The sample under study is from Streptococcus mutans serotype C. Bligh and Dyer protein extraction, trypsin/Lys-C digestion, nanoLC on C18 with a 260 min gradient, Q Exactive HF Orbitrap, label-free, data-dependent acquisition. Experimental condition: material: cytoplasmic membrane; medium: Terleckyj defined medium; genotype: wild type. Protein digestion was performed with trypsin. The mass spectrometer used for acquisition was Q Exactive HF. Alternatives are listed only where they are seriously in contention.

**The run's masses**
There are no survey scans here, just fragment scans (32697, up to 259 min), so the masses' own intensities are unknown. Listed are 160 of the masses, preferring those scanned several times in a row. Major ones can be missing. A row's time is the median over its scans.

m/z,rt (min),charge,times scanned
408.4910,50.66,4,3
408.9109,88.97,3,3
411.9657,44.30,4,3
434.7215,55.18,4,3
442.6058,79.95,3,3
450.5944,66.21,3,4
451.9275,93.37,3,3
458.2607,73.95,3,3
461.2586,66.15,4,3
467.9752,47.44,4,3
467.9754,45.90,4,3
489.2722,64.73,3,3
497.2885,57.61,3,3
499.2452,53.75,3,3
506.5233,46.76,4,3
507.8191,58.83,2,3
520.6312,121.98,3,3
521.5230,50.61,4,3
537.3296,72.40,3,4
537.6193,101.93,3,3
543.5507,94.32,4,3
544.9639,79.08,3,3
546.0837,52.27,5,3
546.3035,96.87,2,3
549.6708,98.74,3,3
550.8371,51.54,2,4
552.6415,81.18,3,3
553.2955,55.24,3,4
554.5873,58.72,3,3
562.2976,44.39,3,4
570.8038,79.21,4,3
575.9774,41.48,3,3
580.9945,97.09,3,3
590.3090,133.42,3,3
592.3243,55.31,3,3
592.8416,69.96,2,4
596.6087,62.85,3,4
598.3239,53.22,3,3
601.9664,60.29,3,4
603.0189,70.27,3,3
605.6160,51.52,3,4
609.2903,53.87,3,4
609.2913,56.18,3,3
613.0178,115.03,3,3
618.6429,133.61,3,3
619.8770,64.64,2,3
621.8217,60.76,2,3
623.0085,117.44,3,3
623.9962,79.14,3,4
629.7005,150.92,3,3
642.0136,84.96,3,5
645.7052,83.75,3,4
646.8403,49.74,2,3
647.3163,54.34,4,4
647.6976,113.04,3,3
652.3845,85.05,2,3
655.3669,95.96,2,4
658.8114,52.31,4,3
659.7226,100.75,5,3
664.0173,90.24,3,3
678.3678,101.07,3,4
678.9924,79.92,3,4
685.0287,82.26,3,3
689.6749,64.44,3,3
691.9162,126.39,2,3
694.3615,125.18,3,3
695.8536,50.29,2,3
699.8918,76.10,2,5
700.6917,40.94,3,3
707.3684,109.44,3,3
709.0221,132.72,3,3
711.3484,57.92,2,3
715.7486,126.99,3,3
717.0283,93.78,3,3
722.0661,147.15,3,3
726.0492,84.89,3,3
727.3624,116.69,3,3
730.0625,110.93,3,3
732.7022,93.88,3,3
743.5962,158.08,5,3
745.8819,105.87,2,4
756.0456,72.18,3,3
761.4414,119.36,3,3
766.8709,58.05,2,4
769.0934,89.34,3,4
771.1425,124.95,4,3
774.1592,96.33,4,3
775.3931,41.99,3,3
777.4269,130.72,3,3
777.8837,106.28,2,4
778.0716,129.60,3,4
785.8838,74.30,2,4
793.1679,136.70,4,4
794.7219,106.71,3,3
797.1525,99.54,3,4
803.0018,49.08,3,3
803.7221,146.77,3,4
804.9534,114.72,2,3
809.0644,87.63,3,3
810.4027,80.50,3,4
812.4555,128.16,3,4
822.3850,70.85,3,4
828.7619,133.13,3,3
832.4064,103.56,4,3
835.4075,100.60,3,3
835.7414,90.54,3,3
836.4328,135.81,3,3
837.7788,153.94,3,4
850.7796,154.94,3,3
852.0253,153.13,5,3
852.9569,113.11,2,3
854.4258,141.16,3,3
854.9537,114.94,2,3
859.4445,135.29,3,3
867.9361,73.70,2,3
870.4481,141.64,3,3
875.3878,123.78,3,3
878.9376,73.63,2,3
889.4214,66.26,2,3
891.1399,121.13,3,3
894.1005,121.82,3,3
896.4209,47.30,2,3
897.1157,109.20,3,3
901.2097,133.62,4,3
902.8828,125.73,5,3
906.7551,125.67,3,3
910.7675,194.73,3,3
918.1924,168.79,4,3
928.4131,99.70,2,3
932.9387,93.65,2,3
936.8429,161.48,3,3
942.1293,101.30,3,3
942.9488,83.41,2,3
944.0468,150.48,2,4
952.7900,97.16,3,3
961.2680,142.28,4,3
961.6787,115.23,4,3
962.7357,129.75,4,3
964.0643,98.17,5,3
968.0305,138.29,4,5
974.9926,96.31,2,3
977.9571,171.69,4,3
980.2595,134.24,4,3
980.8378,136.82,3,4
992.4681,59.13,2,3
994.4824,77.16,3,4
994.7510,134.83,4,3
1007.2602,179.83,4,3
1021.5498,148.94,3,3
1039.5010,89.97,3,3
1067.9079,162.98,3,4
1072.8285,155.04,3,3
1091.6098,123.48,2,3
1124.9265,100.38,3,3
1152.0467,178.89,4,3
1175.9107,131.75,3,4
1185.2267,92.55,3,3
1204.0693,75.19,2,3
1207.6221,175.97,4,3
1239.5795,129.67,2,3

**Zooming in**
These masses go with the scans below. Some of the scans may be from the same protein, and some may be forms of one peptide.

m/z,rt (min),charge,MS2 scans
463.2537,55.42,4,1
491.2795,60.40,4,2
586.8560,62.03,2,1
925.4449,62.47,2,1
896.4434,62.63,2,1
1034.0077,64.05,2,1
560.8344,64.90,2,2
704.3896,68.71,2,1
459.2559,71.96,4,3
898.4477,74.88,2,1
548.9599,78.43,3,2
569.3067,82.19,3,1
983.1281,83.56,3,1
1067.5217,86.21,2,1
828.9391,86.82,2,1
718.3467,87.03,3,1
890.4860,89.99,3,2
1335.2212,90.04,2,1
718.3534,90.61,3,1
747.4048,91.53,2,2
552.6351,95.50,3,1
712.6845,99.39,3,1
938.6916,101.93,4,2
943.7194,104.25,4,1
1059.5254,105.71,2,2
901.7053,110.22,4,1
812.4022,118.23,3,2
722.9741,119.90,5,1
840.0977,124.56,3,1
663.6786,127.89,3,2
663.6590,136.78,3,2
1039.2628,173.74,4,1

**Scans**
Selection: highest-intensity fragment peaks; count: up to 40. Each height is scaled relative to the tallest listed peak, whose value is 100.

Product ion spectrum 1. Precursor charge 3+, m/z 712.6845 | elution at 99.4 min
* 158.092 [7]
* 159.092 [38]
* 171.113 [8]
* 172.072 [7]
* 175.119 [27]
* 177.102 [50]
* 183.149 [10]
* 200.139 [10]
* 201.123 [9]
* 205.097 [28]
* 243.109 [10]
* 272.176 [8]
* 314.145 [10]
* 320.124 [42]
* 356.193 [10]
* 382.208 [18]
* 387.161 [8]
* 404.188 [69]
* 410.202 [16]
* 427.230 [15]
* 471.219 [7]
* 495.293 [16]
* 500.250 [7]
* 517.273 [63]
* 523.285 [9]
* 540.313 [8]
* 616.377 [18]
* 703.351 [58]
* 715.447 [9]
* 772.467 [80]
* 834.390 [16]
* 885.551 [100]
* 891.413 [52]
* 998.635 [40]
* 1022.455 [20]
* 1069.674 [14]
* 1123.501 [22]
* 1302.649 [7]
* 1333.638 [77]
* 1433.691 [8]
Peptide matches:
1. GFDLGNAKPITMGMWIGGDR [99%]
Ion assignments: y_1 +R (175.12), y_4 +GGD (404.19), y_5 +I (517.27), y_6 +W (703.35), y_7 +M (834.39), y_8 +G (891.41), y_9 +M (1022.46), y_10 +T (1123.50), y_12 +PI (1333.64), b_2 +GF (205.10), b_3 +D (320.12), b_13 (1302.65), b_14 +M (1433.69), y_1-NH3 (158.09), y_4-NH3 (387.16), y_5-NH3 (500.25), a_2 (177.10), GN internal (172.07), AK internal (200.14), GNA internal (243.11), imm W (159.09)
Looks chimeric with: LGANAILGVSIAVAR (2+, m/z 712.93): b_2 (171.11), b_4 (356.19), b_5 (427.23), b_6 (540.31), y_6 (616.38), y_7 (715.45), y_8 (772.47), y_9 (885.55), y_10 (998.64), y_11 (1069.67)

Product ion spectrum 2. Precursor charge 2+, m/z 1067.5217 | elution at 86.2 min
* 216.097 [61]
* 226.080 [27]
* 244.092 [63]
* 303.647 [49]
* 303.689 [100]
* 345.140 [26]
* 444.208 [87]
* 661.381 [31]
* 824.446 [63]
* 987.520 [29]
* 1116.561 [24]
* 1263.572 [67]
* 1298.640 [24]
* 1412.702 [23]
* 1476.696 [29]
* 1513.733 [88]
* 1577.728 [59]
Peptide matches:
1. VTNEITNVM[Oxidation]EYYNSSLIK [90%]
Ion assignments: y_6 (661.38), y_7 +Y (824.45), y_8 +Y (987.52), y_9 +E (1116.56), y_10 +M[Oxidation] (1263.57), y_12 +NV (1476.70), y_13 +T (1577.73), b_4 (444.21), y_12-CH4SO (1412.70), TN internal (216.10), NE-H2O internal (226.08), NE internal (244.09), TNE internal (345.14)

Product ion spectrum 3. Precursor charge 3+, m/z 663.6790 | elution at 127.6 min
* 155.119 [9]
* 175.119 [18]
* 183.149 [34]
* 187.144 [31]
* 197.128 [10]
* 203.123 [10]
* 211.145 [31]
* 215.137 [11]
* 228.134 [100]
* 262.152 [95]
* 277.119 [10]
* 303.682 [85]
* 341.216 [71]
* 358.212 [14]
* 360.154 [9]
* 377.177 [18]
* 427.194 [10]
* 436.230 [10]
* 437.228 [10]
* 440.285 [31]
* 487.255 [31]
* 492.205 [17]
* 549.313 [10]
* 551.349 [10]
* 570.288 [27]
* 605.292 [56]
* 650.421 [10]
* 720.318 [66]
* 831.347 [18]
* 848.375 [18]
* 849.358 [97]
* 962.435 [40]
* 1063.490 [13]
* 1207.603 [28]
Peptide matches:
1. VQIVPLFETIEDLDN[Deamidated]SR [99%]
Ion assignments: y_1 +R (175.12), y_2 +S (262.15), y_3 +N[Deamidated] (377.18), y_4 +D (492.21), y_5 +L (605.29), y_6 +D (720.32), y_7 +E (849.36), y_8 +I (962.44), y_9 +T (1063.49), b_2 +VQ (228.13), b_3 +I (341.22), b_4 +V (440.29), b_6 +PL (650.42), y_3-NH3 (360.15), y_7-H2O (831.35), PL-CO internal (183.15), TI-CO internal (187.14), VP internal (197.13), PL internal (211.15), TI internal (215.14), FE internal (277.12), PLF internal (358.21), PLFE internal (487.26)

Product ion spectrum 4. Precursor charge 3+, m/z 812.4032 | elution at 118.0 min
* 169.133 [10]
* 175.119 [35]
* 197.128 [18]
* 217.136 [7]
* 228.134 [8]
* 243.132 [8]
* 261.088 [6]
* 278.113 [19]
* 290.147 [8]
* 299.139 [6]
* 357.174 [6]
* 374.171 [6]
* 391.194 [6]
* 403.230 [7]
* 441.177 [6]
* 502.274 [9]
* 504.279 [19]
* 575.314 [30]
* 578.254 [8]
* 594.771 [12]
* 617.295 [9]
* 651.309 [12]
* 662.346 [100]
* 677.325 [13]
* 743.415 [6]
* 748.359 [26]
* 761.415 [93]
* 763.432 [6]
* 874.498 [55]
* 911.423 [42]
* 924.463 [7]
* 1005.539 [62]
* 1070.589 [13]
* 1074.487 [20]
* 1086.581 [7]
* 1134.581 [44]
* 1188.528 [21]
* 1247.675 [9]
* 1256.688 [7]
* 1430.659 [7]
Peptide matches:
1. YGNKDVAYYNLEMLVSATLDR [95%]
Ion assignments: y_1 +R (175.12), y_2 +D (290.15), y_3 +L (403.23), y_4 +T (504.28), y_5 +A (575.31), y_6 +S (662.35), y_7 +V (761.42), y_8 +L (874.50), y_9 +M (1005.54), y_10 +E (1134.58), y_11 +L (1247.68), b_5 (578.25), b_6 +V (677.33), b_7 +A (748.36), b_8 +Y (911.42), b_9 +Y (1074.49), b_10 +N (1188.53), b_10++ (594.77), b_11++ +L (651.31), b_12 +E (1430.66), NL internal (228.13), LE internal (243.13), EM internal (261.09), YN internal (278.11), NLE internal (357.17), LEM internal (374.17), YNL internal (391.19), YYN internal (441.18)

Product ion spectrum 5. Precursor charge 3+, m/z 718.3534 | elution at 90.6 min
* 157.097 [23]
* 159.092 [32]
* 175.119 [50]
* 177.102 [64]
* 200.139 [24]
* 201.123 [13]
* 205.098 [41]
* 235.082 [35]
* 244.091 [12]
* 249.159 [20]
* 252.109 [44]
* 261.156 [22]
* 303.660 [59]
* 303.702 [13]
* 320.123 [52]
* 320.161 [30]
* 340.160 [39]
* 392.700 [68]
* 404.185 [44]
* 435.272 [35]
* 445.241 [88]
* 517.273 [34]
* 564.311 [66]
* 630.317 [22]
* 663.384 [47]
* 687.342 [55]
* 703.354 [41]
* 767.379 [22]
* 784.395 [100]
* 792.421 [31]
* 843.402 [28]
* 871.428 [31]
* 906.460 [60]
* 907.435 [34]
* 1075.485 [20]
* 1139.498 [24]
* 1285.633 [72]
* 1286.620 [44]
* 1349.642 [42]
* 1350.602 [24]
Peptide matches:
1. GFDLGNAKPITM[Oxidation]GMWIGGDR picked at isotope +1 [50%]
2. GFDLGNAKPITMGM[Oxidation]WIGGDR picked at isotope +1 [35%]
The doubt is over which residue is modified.
Ion assignments for the leading candidate: y_1 +R (175.12), y_4 +GGD (404.19), y_5 +I (517.27), y_6 +W (703.35), y_10 (1139.50), y_12 +PI (1349.64), b_2 +GF (205.10), b_3 +D (320.12), y_12-CH4SO (1285.63), a_2 (177.10), imm W (159.09)

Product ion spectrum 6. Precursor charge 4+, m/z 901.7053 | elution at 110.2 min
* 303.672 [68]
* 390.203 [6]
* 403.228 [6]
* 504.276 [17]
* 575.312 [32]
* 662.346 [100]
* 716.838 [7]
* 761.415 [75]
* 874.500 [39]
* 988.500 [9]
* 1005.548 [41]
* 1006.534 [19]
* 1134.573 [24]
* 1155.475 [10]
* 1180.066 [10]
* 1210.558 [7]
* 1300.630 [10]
Compared with scan 4, the neutral mass is about 1168.60 Da heavier. Shared peaks include scan 4's y_3, y_4, y_5, y_6, y_7, y_8, y_9 and y_10.
Peptide matches:
1. LTEQGEVIGNKYGNKDVAYYNLEMLVSATLDR [90%]
Ion assignments: y_3 +LDR (403.23), y_4 +T (504.28), y_5 +A (575.31), y_6 +S (662.35), y_7 +V (761.42), y_8 +L (874.50), y_9 +M (1005.55), y_10 +E (1134.57), y_9-NH3 (988.50)

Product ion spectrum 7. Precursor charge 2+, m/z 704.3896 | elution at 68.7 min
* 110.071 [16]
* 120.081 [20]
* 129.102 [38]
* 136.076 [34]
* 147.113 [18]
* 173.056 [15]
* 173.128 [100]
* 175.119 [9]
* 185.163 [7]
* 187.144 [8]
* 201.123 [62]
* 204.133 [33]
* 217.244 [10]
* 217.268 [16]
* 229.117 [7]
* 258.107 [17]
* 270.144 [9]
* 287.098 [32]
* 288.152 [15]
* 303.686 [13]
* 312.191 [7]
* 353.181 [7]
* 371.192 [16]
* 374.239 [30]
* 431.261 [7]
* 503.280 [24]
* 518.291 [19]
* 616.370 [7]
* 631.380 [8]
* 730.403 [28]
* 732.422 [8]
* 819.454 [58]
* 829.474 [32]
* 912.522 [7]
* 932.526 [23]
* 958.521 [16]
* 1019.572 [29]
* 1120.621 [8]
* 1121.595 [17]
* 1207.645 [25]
Peptide matches:
1. SLSTSLSTISNAVK [99%]
Ion assignments: y_1 +K (147.11), y_4 +NAV (431.26), y_5 +S (518.29), y_6 +I (631.38), y_7 +T (732.42), y_8 +S (819.45), y_9 +L (932.53), y_10 +S (1019.57), y_11 +T (1120.62), y_12 +S (1207.65), b_2 +SL (201.12), b_3 +S (288.15), y_1-H2O (129.10), b_3-H2O (270.14), b_4-H2O (371.19), a_2 (173.13)

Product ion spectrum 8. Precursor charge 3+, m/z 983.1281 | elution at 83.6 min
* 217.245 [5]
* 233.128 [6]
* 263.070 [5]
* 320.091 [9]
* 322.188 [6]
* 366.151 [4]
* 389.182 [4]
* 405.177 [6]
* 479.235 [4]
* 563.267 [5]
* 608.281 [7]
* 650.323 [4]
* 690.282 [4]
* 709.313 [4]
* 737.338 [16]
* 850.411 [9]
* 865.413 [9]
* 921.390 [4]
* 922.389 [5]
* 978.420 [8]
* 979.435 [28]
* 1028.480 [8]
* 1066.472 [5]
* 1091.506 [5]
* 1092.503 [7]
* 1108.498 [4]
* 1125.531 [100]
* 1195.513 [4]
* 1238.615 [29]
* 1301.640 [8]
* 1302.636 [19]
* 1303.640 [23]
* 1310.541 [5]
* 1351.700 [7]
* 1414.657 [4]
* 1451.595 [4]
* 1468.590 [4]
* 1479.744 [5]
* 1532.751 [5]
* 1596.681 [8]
Peptide matches:
1. NNHLEELESEDSAQILPYQSAQEFR [99%]
Ion assignments: y_2 +FR (322.19), y_5 +AQE (650.32), y_7 +QS (865.41), y_8 +Y (1028.48), y_9 +P (1125.53), y_9++ (563.27), y_10 +L (1238.62), y_11 +I (1351.70), y_12 +Q (1479.74), b_3 +NNH (366.15), b_4 +L (479.24), b_5 +E (608.28), b_7 +EL (850.41), b_8 +E (979.44), b_9 +S (1066.47), b_10 +E (1195.51), b_11 +D (1310.54), b_13 +SA (1468.59), b_14 +Q (1596.68), y_9-NH3 (1108.50), b_12-H2O++ (690.28), b_13-NH3 (1451.60), PYQ internal (389.18), QEF internal (405.18)
Looks chimeric with: DM[Oxidation]GLTQPILGPDGFNDEK (2+, m/z 981.96): b_2 (263.07), b_3 (320.09), y_6 (709.31), y_8 (921.39), y_9 (978.42), y_12 (1301.64)

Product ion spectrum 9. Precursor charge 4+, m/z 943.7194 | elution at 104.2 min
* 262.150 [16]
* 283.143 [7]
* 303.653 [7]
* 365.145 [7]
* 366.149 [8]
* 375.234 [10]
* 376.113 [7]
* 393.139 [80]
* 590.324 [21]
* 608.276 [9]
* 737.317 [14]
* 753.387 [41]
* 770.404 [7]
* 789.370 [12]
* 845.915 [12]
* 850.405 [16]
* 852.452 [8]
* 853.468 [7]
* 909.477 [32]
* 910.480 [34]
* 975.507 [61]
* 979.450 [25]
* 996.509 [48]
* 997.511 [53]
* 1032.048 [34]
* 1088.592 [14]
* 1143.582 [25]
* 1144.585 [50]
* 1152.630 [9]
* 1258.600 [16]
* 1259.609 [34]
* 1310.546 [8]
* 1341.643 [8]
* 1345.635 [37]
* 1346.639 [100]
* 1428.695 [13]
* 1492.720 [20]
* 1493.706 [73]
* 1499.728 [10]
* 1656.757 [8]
Compared with scan 8, the neutral mass is about 824.49 Da heavier. Shared peaks include scan 8's b_3, b_5, b_7, b_8 and b_11. Moved by the same mass, divided by the ion's charge: that scan's y_9++ to 975.51 (y_16++ here).
Peptide matches:
1. NNHLEELESEDSAQILPYQSAQEFRNDLQLIK [90%]
Ion assignments: y_16++ (975.51), y_17++ +L (1032.05), y_18++ +I (1088.59), y_19++ +Q (1152.63), b_3 +NNH (366.15), b_5 +LE (608.28), b_6 +E (737.32), b_7 +L (850.41), b_8 +E (979.45), b_11 +SED (1310.55)

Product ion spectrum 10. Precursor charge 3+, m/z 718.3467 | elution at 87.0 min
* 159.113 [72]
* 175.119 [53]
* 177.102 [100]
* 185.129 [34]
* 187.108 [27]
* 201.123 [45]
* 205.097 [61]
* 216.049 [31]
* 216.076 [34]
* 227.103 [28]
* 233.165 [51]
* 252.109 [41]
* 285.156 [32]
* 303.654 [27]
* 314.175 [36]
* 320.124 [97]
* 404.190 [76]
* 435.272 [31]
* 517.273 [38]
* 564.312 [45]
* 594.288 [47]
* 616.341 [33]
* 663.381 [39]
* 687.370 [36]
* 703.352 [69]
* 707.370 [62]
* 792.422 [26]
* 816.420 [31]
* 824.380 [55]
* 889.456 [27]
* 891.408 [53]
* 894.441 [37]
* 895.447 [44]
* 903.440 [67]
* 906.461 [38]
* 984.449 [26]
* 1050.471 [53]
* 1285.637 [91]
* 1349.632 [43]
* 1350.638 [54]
Peptide matches:
1. GFDLGNAKPITM[Oxidation]GMWIGGDR picked at isotope +1 [75%]
2. GFDLGN[Deamidated]AKPITM[Oxidation]GMWIGGDR [15%]
Deamidation and a 13C precursor both add about 1 Da.
Ion assignments for the leading candidate: y_1 +R (175.12), y_4 +GGD (404.19), y_5 +I (517.27), y_6 +W (703.35), y_8 +GM (891.41), y_12 (1349.63), b_2 +GF (205.10), b_3 +D (320.12), b_17++ (903.44), y_12-CH4SO (1285.64), b_17-H2O++ (894.44), a_2 (177.10), LGN internal (285.16), y_12 isotope (1350.64)

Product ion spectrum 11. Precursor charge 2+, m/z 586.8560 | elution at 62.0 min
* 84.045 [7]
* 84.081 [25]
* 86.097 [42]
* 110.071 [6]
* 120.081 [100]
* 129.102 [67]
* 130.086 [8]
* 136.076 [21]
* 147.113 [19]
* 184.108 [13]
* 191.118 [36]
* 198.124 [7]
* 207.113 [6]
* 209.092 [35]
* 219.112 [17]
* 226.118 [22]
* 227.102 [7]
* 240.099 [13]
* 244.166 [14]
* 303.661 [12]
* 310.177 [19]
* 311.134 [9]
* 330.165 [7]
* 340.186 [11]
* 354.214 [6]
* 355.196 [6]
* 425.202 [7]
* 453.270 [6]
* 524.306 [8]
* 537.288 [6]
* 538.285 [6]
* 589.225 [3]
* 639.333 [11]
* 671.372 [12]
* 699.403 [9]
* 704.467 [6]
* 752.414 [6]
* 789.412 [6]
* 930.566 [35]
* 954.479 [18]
Peptide matches:
1. NKPELLAFIK [90%]
Ion assignments: y_1 +K (147.11), y_6 (704.47), y_8 +PE (930.57), y_1-H2O (129.10), y_1-NH3 (130.09), b_2-NH3 (226.12), PEL internal (340.19), KPE internal (355.20), PELL internal (453.27), PELLA internal (524.31), PELLAF internal (671.37), imm E-H2O (84.05), imm K-NH3 (84.08), imm L/I (86.10), imm F (120.08)
Looks chimeric with: FASDITLDYK (2+, m/z 586.80): b_2 (219.11), y_2 (310.18), y_3 (425.20), y_4 (538.29), y_5 (639.33), y_6 (752.41), y_8 (954.48)

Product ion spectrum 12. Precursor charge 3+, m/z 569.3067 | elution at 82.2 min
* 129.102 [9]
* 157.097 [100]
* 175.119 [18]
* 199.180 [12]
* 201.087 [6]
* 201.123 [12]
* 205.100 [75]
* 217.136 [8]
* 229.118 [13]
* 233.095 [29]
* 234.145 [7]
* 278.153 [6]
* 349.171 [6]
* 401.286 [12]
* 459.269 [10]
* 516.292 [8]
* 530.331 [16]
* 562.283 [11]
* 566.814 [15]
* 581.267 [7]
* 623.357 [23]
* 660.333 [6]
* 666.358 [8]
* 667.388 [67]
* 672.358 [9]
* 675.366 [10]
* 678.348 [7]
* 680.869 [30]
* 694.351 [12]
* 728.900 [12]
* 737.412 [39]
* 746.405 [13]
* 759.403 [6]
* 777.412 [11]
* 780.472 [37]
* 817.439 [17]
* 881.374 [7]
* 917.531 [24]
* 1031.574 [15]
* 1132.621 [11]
Peptide matches:
1. TMLDLTNHIHELLR [99%]
Ion assignments: y_1 +R (175.12), y_3 +LL (401.29), y_4 +E (530.33), y_5 +H (667.39), y_6 +I (780.47), y_7 +H (917.53), y_7++ (459.27), y_8 +N (1031.57), y_8++ (516.29), y_9 +T (1132.62), y_9++ (566.81), y_10++ +L (623.36), y_11++ +D (680.87), y_12++ +L (737.41), b_2 +TM (233.10), y_11-NH3++ (672.36), y_12-NH3++ (728.90), a_2 (205.10), LD-CO internal (201.12), LD internal (229.12)
Looks chimeric with: TKEFATVLAALNVDSK (3+, m/z 569.65): y_2 (234.15), y_3 (349.17), y_5 (562.28), y_6 (675.37), b_6 (678.35), y_7 (746.41), b_7 (777.41), y_8 (817.44)

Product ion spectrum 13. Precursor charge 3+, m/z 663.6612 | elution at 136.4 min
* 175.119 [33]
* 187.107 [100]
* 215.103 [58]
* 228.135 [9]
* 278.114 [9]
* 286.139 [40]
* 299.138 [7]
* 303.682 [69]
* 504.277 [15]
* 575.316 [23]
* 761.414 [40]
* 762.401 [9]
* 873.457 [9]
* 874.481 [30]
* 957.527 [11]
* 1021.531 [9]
Relative to scan 4, this peptide measures about 446.23 Da lighter. Shared peaks include that scan's y_1, y_4, y_5 and y_7.
Peptide matches:
1. DVAYYNLEM[Oxidation]LVSATLDR [90%]
Ion assignments: y_1 +R (175.12), y_4 +TLD (504.28), y_5 +A (575.32), y_7 +VS (761.41), y_9 +M[Oxidation]L (1021.53), b_2 +DV (215.10), b_3 +A (286.14), a_2 (187.11), NL internal (228.14), YN internal (278.11)

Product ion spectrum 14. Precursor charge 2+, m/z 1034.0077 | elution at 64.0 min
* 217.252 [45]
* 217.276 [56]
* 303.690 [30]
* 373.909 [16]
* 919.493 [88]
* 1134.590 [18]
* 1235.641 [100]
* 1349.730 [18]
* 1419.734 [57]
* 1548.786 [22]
Peptide matches:
1. GGGPSYEAITSQPFGSIKDR [90%]
Ion assignments: y_8 (919.49), y_10 +SQ (1134.59), y_11 +T (1235.64), y_13 +AI (1419.73), y_14 +E (1548.79)

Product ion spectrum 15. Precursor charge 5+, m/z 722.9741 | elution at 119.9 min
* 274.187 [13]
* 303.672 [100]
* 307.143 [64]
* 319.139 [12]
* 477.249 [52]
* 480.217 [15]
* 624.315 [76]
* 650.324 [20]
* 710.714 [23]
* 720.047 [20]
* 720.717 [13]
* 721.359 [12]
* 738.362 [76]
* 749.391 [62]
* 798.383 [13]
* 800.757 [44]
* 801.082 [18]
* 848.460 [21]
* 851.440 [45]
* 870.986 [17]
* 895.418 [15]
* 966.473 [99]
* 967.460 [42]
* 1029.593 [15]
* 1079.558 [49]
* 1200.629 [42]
Peptide matches:
1. HGVADIGVVGKDVLIEHPTGYLEMLDLNFGLC[Carbamidomethyl]K picked at isotope +1 [90%]
Ion assignments: y_2 +C[Carbamidomethyl]K (307.14), y_4 +GL (477.25), y_5 +F (624.32), y_6 +N (738.36), y_7 +L (851.44), y_8 +D (966.47), y_9 +L (1079.56), b_5 (480.22), b_7 +IG (650.32), b_8 +V (749.39), b_9 +V (848.46), b_21+++ (720.05), b_23++ +LE (1200.63), b_23+++ (800.76), NFG internal (319.14)

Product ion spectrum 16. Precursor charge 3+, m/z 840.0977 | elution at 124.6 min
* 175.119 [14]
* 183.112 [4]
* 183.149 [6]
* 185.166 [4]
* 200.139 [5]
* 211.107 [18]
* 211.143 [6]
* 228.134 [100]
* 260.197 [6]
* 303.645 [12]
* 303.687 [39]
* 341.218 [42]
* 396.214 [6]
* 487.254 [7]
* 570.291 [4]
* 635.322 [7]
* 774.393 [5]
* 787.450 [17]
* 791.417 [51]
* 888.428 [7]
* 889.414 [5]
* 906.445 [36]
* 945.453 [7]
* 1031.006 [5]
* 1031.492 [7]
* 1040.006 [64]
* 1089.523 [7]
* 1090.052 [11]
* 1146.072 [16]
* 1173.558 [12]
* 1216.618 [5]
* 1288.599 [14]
Compared with scan 3, this peptide measures about 529.26 Da heavier. Shared peaks include that scan's b_2, b_3 and y_1. Moved by the same mass: scan 3's y_2 to 791.42 (y_6 here), y_3 to 906.45 (y_7 here).
Peptide matches:
1. VQIVPLFETIEDLDN[Deamidated]SREIMR [90%]
Ion assignments: y_1 +R (175.12), y_6 (791.42), y_6++ (396.21), y_7 +N[Deamidated] (906.45), y_17++ (1040.01), y_19++ +IV (1146.07), b_2 +VQ (228.13), b_3 +I (341.22), y_6-NH3 (774.39), y_7-H2O (888.43), y_7-NH3 (889.41), y_17-H2O++ (1031.01), y_17-NH3++ (1031.49), b_2-NH3 (211.11), a_2 (200.14), PL-CO internal (183.15), PL internal (211.14), PLFE internal (487.25)

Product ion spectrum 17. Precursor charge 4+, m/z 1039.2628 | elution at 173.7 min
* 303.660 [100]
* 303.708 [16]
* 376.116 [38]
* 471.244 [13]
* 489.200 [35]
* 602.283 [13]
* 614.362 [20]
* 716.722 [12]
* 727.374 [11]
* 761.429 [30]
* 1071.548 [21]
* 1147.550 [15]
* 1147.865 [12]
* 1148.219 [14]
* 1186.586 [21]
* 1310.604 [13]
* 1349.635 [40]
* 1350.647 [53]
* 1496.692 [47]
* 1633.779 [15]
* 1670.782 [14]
Peptide matches:
1. LIMDEIVADSNLIYRDLVFGNEHFYDYFFAASPIR [90%]
Ion assignments: y_6 (614.36), y_7 +F (761.43), y_9 +YF (1071.55), y_10 +D (1186.59), y_11 +Y (1349.64), y_12 +F (1496.69), y_13 +H (1633.78), y_28++ (1670.78), b_5 (602.28), MDE internal (376.12), IMDE internal (489.20), y_11 isotope (1350.65)

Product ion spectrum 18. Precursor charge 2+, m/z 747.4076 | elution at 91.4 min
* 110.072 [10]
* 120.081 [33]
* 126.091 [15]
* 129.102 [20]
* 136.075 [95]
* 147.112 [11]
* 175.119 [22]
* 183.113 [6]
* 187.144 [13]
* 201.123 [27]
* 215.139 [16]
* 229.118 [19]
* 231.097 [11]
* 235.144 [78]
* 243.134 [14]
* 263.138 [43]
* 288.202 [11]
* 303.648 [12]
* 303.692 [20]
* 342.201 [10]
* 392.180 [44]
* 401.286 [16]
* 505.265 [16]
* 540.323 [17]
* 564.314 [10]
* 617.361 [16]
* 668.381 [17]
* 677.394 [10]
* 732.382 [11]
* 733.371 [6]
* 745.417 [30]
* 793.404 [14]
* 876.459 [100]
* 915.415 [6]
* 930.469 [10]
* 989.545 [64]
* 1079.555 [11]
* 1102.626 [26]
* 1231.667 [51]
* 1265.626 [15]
Peptide matches:
1. YVELIMQTDIIR [99%]
Ion assignments: y_1 +R (175.12), y_2 +I (288.20), y_3 +I (401.29), y_5 +TD (617.36), y_6 +Q (745.42), y_7 +M (876.46), y_8 +I (989.55), y_9 +L (1102.63), y_10 +E (1231.67), b_2 +YV (263.14), b_3 +E (392.18), b_4 +L (505.27), a_2 (235.14), VE-CO internal (201.12), EL-CO internal (215.14), VE internal (229.12), EL internal (243.13), VEL internal (342.20), imm Y (136.08)

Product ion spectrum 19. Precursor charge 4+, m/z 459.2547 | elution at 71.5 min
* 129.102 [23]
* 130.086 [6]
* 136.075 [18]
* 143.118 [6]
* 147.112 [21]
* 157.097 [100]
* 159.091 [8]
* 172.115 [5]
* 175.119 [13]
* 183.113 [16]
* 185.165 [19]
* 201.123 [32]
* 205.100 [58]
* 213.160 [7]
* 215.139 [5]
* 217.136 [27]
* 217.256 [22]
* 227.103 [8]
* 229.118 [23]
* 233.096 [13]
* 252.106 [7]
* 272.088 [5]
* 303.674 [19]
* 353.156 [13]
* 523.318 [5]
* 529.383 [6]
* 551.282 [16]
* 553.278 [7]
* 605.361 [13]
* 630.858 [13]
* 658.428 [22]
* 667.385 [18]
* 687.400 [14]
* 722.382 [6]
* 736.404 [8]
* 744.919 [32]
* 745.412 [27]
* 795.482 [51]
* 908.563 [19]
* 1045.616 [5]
Compared with scan 12, this peptide measures about 128.09 Da heavier. Recurring here: that scan's b_2. Moved by the same mass: scan 12's y_3 to 529.38 (y_4 here), y_4 to 658.43 (y_5 here), y_5 to 795.48 (y_6 here), y_6 to 908.56 (y_7 here), y_7 to 1045.62 (y_8 here).
Peptide matches:
1. TMLDLTNHIHELLRK [99%]
Ion assignments: y_1 +K (147.11), y_4 +LLR (529.38), y_5 +E (658.43), y_6 +H (795.48), y_7 +I (908.56), y_8 +H (1045.62), y_8++ (523.32), y_10++ +TN (630.86), y_11++ +L (687.40), y_12++ +D (744.92), b_2 +TM (233.10), y_1-H2O (129.10), y_1-NH3 (130.09), y_12-NH3++ (736.40), a_2 (205.10), TNH internal (353.16)

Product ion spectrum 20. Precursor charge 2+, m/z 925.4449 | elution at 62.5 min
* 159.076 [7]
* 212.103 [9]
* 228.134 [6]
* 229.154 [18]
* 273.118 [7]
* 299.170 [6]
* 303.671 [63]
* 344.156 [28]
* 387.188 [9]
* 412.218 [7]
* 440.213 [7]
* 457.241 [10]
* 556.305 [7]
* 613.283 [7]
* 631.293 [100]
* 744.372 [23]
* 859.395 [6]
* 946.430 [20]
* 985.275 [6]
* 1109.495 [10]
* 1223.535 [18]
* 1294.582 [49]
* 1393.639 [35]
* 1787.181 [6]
Peptide matches:
1. ASANIVANYSDLPEEEK [99%]
Ion assignments: y_5 (631.29), y_6 +L (744.37), y_7 +D (859.40), y_8 +S (946.43), y_9 +Y (1109.50), y_10 +N (1223.54), y_11 +A (1294.58), y_12 +V (1393.64), b_2 +AS (159.08), b_4 +AN (344.16), b_5 +I (457.24), b_6 +V (556.31), y_3-H2O (387.19), y_5-H2O (613.28), b_3-H2O (212.10), b_5-NH3 (440.21), NI internal (228.13), SAN internal (273.12), ANI internal (299.17)

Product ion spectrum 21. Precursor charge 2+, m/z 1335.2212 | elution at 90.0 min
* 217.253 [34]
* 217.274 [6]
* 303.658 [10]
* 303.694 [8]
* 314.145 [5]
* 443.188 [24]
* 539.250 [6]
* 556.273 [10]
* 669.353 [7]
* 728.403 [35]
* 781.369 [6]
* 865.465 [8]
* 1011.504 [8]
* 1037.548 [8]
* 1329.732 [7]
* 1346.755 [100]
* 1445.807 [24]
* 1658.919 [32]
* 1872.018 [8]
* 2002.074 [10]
Peptide matches:
1. NAQEILENVNVVPVLTAHPTQVQR [90%]
Ion assignments: y_6 (728.40), y_7 +H (865.47), y_9 +TA (1037.55), y_12 +PVL (1346.76), y_13 +V (1445.81), y_15 +NV (1658.92), y_17 +NV (1872.02), b_3 +NAQ (314.15), b_4 +E (443.19), b_5 +I (556.27), b_6 +L (669.35), b_9 +ENV (1011.50), y_12-NH3 (1329.73), b_5-NH3 (539.25), b_7-NH3 (781.37)

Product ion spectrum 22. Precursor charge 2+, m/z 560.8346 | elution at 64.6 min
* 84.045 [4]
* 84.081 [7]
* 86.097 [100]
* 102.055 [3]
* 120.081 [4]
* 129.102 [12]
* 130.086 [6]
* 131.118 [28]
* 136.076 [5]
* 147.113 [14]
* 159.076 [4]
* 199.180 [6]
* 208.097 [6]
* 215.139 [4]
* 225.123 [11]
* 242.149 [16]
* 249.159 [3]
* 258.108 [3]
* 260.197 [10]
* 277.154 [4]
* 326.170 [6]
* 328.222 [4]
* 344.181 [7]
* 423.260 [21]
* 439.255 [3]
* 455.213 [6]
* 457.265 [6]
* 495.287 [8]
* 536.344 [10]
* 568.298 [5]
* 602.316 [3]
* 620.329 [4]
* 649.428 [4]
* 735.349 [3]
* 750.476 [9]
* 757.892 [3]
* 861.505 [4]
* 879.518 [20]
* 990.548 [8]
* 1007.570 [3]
Peptide matches:
1. LQETLIYLK [99%]
Ion assignments: y_1 +K (147.11), y_2 +L (260.20), y_3 +Y (423.26), y_4 +I (536.34), y_5 +L (649.43), y_6 +T (750.48), y_7 +E (879.52), y_8 +Q (1007.57), b_2 +LQ (242.15), y_1-H2O (129.10), y_1-NH3 (130.09), y_7-H2O (861.51), y_8-NH3 (990.55), y_8-H2O++ (495.29), b_2-NH3 (225.12), b_4-NH3 (455.21), b_5-NH3 (568.30), TL internal (215.14), IY-CO internal (249.16), QE internal (258.11), IY internal (277.15), ETL-H2O internal (326.17), TLI internal (328.22), ETL internal (344.18), ETLI internal (457.27), imm E-H2O (84.05), imm K-NH3 (84.08), imm L/I (86.10), imm E (102.06), imm Y (136.08)

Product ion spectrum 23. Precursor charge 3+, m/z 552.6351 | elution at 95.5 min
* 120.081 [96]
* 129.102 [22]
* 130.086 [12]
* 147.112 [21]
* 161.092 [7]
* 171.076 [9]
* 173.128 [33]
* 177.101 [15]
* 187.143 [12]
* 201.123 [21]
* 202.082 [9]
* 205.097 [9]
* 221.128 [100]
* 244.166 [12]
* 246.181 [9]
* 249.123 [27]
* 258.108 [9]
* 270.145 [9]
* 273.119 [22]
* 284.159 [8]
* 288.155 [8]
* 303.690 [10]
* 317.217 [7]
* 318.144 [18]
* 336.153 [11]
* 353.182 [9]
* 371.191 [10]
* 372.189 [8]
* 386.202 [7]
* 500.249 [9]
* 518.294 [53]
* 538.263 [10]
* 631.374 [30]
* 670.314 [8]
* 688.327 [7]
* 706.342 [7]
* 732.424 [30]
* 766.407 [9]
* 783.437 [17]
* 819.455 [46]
Compared with scan 7, the neutral mass is about 248.12 Da heavier. Recurring here: that scan's y_1, y_5, y_6, y_7 and y_8.
Peptide matches:
1. TFSLSTSLSTISNAVK [99%]
Ion assignments: y_1 +K (147.11), y_2 +V (246.18), y_3 +A (317.22), y_5 +SN (518.29), y_6 +I (631.37), y_7 +T (732.42), y_8 +S (819.46), b_2 +TF (249.12), b_3 +S (336.15), y_1-H2O (129.10), y_1-NH3 (130.09), b_3-H2O (318.14), b_7-H2O (706.34), a_2 (221.13), SL-CO internal (173.13), SL internal (201.12), SN internal (202.08), SLS-H2O internal (270.15), SNA internal (273.12), SLS internal (288.16), SNAV internal (372.19), ISNA internal (386.20), imm F (120.08)

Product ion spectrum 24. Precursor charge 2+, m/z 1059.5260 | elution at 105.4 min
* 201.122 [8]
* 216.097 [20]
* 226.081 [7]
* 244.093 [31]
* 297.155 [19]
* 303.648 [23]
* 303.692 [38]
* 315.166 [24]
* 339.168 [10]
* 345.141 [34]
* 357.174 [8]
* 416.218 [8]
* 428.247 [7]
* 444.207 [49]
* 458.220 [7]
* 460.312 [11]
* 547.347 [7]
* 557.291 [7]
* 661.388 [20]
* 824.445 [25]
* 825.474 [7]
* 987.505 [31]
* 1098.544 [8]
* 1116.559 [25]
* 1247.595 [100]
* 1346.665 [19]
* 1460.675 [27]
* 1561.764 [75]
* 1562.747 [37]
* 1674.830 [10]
Against scan 2, this peptide measures about 15.99 Da lighter. The peaks in common include that scan's b_4, y_6, y_7, y_8 and y_9. Shifted by that mass: scan 2's y_10 to 1247.60, y_13 to 1561.76.
Peptide matches:
1. VTNEITNVMEYYNSSLIK [99%]
Ion assignments: y_4 (460.31), y_5 +S (547.35), y_6 +N (661.39), y_7 +Y (824.45), y_8 +Y (987.51), y_9 +E (1116.56), y_10 +M (1247.60), y_11 +V (1346.67), y_13 +TN (1561.76), y_14 +I (1674.83), b_2 +VT (201.12), b_3 +N (315.17), b_4 +E (444.21), b_5 +I (557.29), y_9-H2O (1098.54), b_3-H2O (297.16), TN internal (216.10), NE-H2O internal (226.08), NE internal (244.09), NEI-H2O internal (339.17), TNE internal (345.14), NEI internal (357.17), ITNV internal (428.25), TNEI internal (458.22)

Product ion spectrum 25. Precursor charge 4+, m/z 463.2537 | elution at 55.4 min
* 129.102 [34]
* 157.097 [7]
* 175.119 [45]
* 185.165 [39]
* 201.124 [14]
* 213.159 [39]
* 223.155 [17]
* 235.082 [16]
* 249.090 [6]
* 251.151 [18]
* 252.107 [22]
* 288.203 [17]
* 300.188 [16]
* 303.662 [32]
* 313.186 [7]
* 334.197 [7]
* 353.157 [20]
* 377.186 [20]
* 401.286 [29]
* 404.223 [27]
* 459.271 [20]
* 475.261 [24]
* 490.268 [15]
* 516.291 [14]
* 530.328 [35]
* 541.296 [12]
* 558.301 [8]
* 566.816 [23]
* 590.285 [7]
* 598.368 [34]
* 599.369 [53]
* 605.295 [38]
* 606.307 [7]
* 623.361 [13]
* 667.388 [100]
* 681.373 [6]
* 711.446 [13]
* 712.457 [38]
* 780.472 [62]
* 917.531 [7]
Against scan 12, the neutral mass is about 144.09 Da heavier. The peaks in common include that scan's y_4, y_5, y_6, y_7, y_7++, y_8++, y_9++ and y_10++. Shifted by that mass: scan 12's b_2 to 377.19 (b_3 here).
Peptide matches:
1. KTM[Oxidation]LDLTNHIHELLR [99%]
Ion assignments: y_1 +R (175.12), y_2 +L (288.20), y_3 +L (401.29), y_4 +E (530.33), y_5 +H (667.39), y_5++ (334.20), y_6 +I (780.47), y_7 +H (917.53), y_7++ (459.27), y_8++ +N (516.29), y_9++ +T (566.82), y_10++ +L (623.36), b_3 +KTM[Oxidation] (377.19), b_4 +L (490.27), b_5 +D (605.30), y_9-NH3++ (558.30), b_3-CH4SO (313.19), b_5-CH4SO (541.30), HI-CO internal (223.16), TM[Oxidation] internal (249.09), HI internal (251.15), NH internal (252.11), TNH internal (353.16)

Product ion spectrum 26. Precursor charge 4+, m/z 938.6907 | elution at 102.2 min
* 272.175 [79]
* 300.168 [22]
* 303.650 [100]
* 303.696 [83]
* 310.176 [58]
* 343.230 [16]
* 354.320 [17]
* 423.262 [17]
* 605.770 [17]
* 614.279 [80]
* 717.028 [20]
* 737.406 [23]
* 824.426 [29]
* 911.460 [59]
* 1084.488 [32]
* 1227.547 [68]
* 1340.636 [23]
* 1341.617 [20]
Peptide matches:
1. WIAANHNYQEIMLGYSDSNKDGGYLSSGWALYK [90%]
Ion assignments: y_2 +YK (310.18), y_3 +L (423.26), y_6 +GWA (737.41), y_7 +S (824.43), y_8 +S (911.46), y_20++ (1084.49), b_2 +WI (300.17), b_10 (1227.55), b_10++ (614.28), b_11 +I (1340.64), b_10-NH3++ (605.77), a_2 (272.18)

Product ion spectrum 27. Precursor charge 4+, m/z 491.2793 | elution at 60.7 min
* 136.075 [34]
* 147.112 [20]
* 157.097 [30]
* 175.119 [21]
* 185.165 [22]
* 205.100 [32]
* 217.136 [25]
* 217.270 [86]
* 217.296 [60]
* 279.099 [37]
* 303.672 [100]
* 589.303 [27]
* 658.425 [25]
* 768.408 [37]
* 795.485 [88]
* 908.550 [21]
Against scan 19, the neutral mass is about 128.10 Da heavier. Recurring here: that scan's y_1, y_5 and y_6.
Peptide matches:
1. KTMLDLTNHIHELLRK [90%]
Ion assignments: y_1 +K (147.11), y_5 (658.43), y_6 +H (795.49), b_5 (589.30)

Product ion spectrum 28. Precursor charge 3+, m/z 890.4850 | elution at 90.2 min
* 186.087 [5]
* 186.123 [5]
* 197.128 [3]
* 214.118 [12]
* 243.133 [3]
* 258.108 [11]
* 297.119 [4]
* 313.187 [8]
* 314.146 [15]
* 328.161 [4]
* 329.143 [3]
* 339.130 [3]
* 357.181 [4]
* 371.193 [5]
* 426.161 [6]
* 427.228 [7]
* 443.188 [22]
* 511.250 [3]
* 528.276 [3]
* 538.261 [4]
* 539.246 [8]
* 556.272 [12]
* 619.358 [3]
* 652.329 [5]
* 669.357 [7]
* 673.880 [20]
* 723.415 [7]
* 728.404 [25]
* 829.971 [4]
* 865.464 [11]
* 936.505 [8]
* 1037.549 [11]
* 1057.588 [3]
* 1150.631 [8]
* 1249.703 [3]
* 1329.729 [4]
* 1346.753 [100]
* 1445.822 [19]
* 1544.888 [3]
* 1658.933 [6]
The same neutral mass as scan 21, at another charge and at about the same time. Shared peaks include that scan's b_5, b_6, y_6, y_7, y_9, y_12, y_13 and y_15.
Peptide matches:
1. NAQEILENVNVVPVLTAHPTQVQR [99%]
Ion assignments: y_6 (728.40), y_7 +H (865.46), y_8 +A (936.51), y_9 +T (1037.55), y_10 +L (1150.63), y_11 +V (1249.70), y_12 +P (1346.75), y_12++ (673.88), y_13 +V (1445.82), y_13++ (723.42), y_14 +V (1544.89), y_15 +N (1658.93), y_15++ (829.97), y_19++ (1057.59), b_2 +NA (186.09), b_3 +Q (314.15), b_4 +E (443.19), b_5 +I (556.27), b_6 +L (669.36), y_12-NH3 (1329.73), b_3-NH3 (297.12), b_4-NH3 (426.16), b_5-H2O (538.26), b_5-NH3 (539.25), b_6-NH3 (652.33), a_5 (528.28), NV-CO internal (186.12), VP internal (197.13), NV internal (214.12), EI internal (243.13), QE internal (258.11), VNV internal (313.19), NVN internal (328.16), AQE internal (329.14), QEI internal (371.19), NVNV internal (427.23), PVLTAH internal (619.36)

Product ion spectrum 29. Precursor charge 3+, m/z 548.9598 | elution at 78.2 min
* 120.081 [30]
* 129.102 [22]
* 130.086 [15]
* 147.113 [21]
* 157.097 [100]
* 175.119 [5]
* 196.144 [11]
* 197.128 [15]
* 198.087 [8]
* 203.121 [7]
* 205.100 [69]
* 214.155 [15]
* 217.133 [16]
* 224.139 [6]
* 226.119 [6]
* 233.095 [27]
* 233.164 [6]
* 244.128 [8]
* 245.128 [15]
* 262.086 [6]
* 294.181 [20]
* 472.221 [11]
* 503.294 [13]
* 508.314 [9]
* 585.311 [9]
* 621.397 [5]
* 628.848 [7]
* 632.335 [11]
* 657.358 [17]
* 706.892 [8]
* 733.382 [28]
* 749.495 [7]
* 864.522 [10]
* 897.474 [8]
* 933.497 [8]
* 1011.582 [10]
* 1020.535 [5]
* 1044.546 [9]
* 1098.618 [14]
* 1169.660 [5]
Peptide matches:
1. TMVGSASFDKITLFK [99%]
Ion assignments: y_1 +K (147.11), y_2 +F (294.18), y_4 +TL (508.31), y_5 +I (621.40), y_6 +K (749.50), y_7 +D (864.52), y_8 +F (1011.58), y_9 +S (1098.62), y_10 +A (1169.66), y_11++ +S (628.85), y_12++ +G (657.36), y_13++ +V (706.89), b_2 +TM (233.10), y_1-H2O (129.10), y_1-NH3 (130.09), a_2 (205.10), VG internal (157.10), DK internal (244.13), imm F (120.08)

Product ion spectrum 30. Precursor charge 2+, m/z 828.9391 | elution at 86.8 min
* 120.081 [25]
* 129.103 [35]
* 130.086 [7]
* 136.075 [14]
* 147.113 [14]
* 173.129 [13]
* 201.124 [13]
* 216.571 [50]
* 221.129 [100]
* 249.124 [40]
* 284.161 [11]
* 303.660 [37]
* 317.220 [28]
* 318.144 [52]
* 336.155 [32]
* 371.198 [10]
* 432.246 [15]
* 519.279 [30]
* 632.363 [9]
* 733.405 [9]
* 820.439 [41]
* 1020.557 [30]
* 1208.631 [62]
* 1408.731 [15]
Relative to scan 23, the neutral mass is about 0.98 Da heavier. The peaks in common include that scan's b_2, b_3, y_1 and y_3. Shifted by that mass: that scan's y_5 to 519.28, y_6 to 632.36, y_7 to 733.41, y_8 to 820.44.
Peptide matches:
1. TFSLSTSLSTISN[Deamidated]AVK [99%]
Ion assignments: y_1 +K (147.11), y_3 +AV (317.22), y_4 +N[Deamidated] (432.25), y_5 +S (519.28), y_6 +I (632.36), y_7 +T (733.41), y_8 +S (820.44), y_10 +SL (1020.56), y_12 +ST (1208.63), b_2 +TF (249.12), b_3 +S (336.16), y_1-H2O (129.10), y_1-NH3 (130.09), b_3-H2O (318.14), a_2 (221.13), SL-CO internal (173.13), SL internal (201.12), imm F (120.08)

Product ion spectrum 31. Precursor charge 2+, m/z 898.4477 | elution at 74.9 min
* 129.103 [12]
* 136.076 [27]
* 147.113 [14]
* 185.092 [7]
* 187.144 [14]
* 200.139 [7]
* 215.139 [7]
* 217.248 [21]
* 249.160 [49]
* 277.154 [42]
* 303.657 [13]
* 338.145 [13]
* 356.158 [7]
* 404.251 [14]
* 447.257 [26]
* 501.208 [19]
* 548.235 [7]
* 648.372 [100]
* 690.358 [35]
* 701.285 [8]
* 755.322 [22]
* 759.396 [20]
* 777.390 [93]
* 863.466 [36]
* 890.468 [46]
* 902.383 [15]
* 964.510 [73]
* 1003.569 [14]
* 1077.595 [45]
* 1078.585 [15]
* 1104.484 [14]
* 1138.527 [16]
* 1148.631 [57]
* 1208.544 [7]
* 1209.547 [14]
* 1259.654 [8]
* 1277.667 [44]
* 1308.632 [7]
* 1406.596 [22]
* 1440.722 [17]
Relative to scan 14, this peptide measures about 271.12 Da lighter. Shifted by that mass: scan 14's y_8 to 648.37 (y_6 here), y_10 to 863.47 (y_8 here), y_11 to 964.51 (y_9 here), y_13 to 1148.63 (y_11 here), y_14 to 1277.67 (y_12 here).
Peptide matches:
1. GGGPSYEAITSQPFGSIK [99%]
Ion assignments: y_1 +K (147.11), y_4 +GSI (404.25), y_6 +PF (648.37), y_8 +SQ (863.47), y_9 +T (964.51), y_10 +I (1077.60), y_11 +A (1148.63), y_12 +E (1277.67), b_5 (356.16), y_1-H2O (129.10), y_12-H2O (1259.65), b_5-H2O (338.15), b_6-H2O (501.21), b_8-H2O (701.29), PS internal (185.09), IT-CO internal (187.14), IT internal (215.14), PSYEA internal (548.24), imm Y (136.08)

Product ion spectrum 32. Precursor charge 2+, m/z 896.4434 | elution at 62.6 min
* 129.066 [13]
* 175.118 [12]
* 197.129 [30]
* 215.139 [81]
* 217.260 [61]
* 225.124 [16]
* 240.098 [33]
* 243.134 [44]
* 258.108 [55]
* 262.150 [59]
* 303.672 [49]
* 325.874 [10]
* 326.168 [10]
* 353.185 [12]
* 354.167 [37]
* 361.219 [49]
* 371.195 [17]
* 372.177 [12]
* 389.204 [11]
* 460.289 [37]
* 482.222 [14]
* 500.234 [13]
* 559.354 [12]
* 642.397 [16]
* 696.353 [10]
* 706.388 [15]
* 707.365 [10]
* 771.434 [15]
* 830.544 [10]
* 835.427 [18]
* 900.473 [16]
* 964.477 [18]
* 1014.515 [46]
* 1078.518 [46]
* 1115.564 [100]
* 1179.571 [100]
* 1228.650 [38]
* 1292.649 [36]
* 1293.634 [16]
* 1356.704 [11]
Peptide matches:
1. EIEQLTNEEM[Oxidation]VVVSR [99%]
Ion assignments: y_1 +R (175.12), y_2 +S (262.15), y_3 +V (361.22), y_4 +V (460.29), y_5 +V (559.35), y_6 +M[Oxidation] (706.39), y_7 +E (835.43), y_8 +E (964.48), y_9 +N (1078.52), y_10 +T (1179.57), y_11 +L (1292.65), b_2 +EI (243.13), b_3 +E (372.18), b_4 +Q (500.23), y_6-CH4SO (642.40), y_7-CH4SO (771.43), y_8-CH4SO (900.47), y_9-CH4SO (1014.52), y_10-CH4SO (1115.56), y_11-CH4SO (1228.65), y_12-CH4SO (1356.70), b_2-H2O (225.12), b_3-H2O (354.17), b_4-H2O (482.22), b_6-H2O (696.35), a_2 (215.14), EQ-H2O internal (240.10), EQ internal (258.11), IEQ internal (371.20)

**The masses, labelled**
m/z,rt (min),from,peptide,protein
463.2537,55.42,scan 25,KTM[Oxidation]LDLTNHIHELLR,ppc
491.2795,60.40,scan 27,KTMLDLTNHIHELLRK,ppc
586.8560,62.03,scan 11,NKPELLAFIK,hisG
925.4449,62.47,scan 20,ASANIVANYSDLPEEEK,ppc
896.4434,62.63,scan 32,EIEQLTNEEM[Oxidation]VVVSR,ppc
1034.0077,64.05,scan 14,GGGPSYEAITSQPFGSIKDR,ppc
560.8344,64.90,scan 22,LQETLIYLK,ppc
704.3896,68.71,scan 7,SLSTSLSTISNAVK,ppc
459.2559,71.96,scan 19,TMLDLTNHIHELLRK,ppc
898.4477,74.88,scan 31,GGGPSYEAITSQPFGSIK,ppc
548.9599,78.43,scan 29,TMVGSASFDKITLFK,ppc
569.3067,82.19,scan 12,TMLDLTNHIHELLR,ppc
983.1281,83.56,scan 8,NNHLEELESEDSAQILPYQSAQEFR,ppc
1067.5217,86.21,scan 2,VTNEITNVM[Oxidation]EYYNSSLIK,ppc
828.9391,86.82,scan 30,TFSLSTSLSTISN[Deamidated]AVK,ppc
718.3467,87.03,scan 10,GFDLGNAKPITM[Oxidation]GMWIGGDR picked at isotope +1 (uncertain),ppc
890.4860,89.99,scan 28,NAQEILENVNVVPVLTAHPTQVQR,ppc
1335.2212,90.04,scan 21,NAQEILENVNVVPVLTAHPTQVQR,ppc
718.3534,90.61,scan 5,GFDLGNAKPITM[Oxidation]GMWIGGDR picked at isotope +1 (site uncertain),ppc
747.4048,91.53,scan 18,YVELIMQTDIIR,ppc
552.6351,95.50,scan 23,TFSLSTSLSTISNAVK,ppc
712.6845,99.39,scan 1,GFDLGNAKPITMGMWIGGDR,ppc
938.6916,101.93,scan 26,WIAANHNYQEIMLGYSDSNKDGGYLSSGWALYK,ppc
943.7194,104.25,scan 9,NNHLEELESEDSAQILPYQSAQEFRNDLQLIK,ppc
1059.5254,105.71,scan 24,VTNEITNVMEYYNSSLIK,ppc
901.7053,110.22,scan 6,LTEQGEVIGNKYGNKDVAYYNLEMLVSATLDR,ppc
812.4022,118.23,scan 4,YGNKDVAYYNLEMLVSATLDR,ppc
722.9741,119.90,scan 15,HGVADIGVVGKDVLIEHPTGYLEMLDLNFGLC[Carbamidomethyl]K picked at isotope +1,hisG
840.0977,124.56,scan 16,VQIVPLFETIEDLDN[Deamidated]SREIMR,ppc
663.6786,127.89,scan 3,VQIVPLFETIEDLDN[Deamidated]SR,ppc
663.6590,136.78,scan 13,DVAYYNLEM[Oxidation]LVSATLDR,ppc
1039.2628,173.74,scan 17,LIMDEIVADSNLIYRDLVFGNEHFYDYFFAASPIR,ppc

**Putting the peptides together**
- Scans 1, 2, 3, 4, 5, 6, 7, 8, 9, 10, 12, 13, 14, 16, 17, 18, 19, 20, 21, 22, 23, 24, 25, 26, 27, 28, 29, 30, 31 and 32: 25 peptides of Phosphoenolpyruvate carboxylase (ppc, Q8DV10). These scans cover residues 32-46, 60-74, 121-160, 181-192, 198-215, 232-251, 287-302, 331-371, 422-438, 520-540, 551-583, 612-631, 634-665 and 682-716 of its 907 residues.
- Scans 11 and 15: 2 peptides of ATP phosphoribosyltransferase (hisG, Q8DTQ6). These scans cover residues 64-96 and 192-201 of its 215 residues.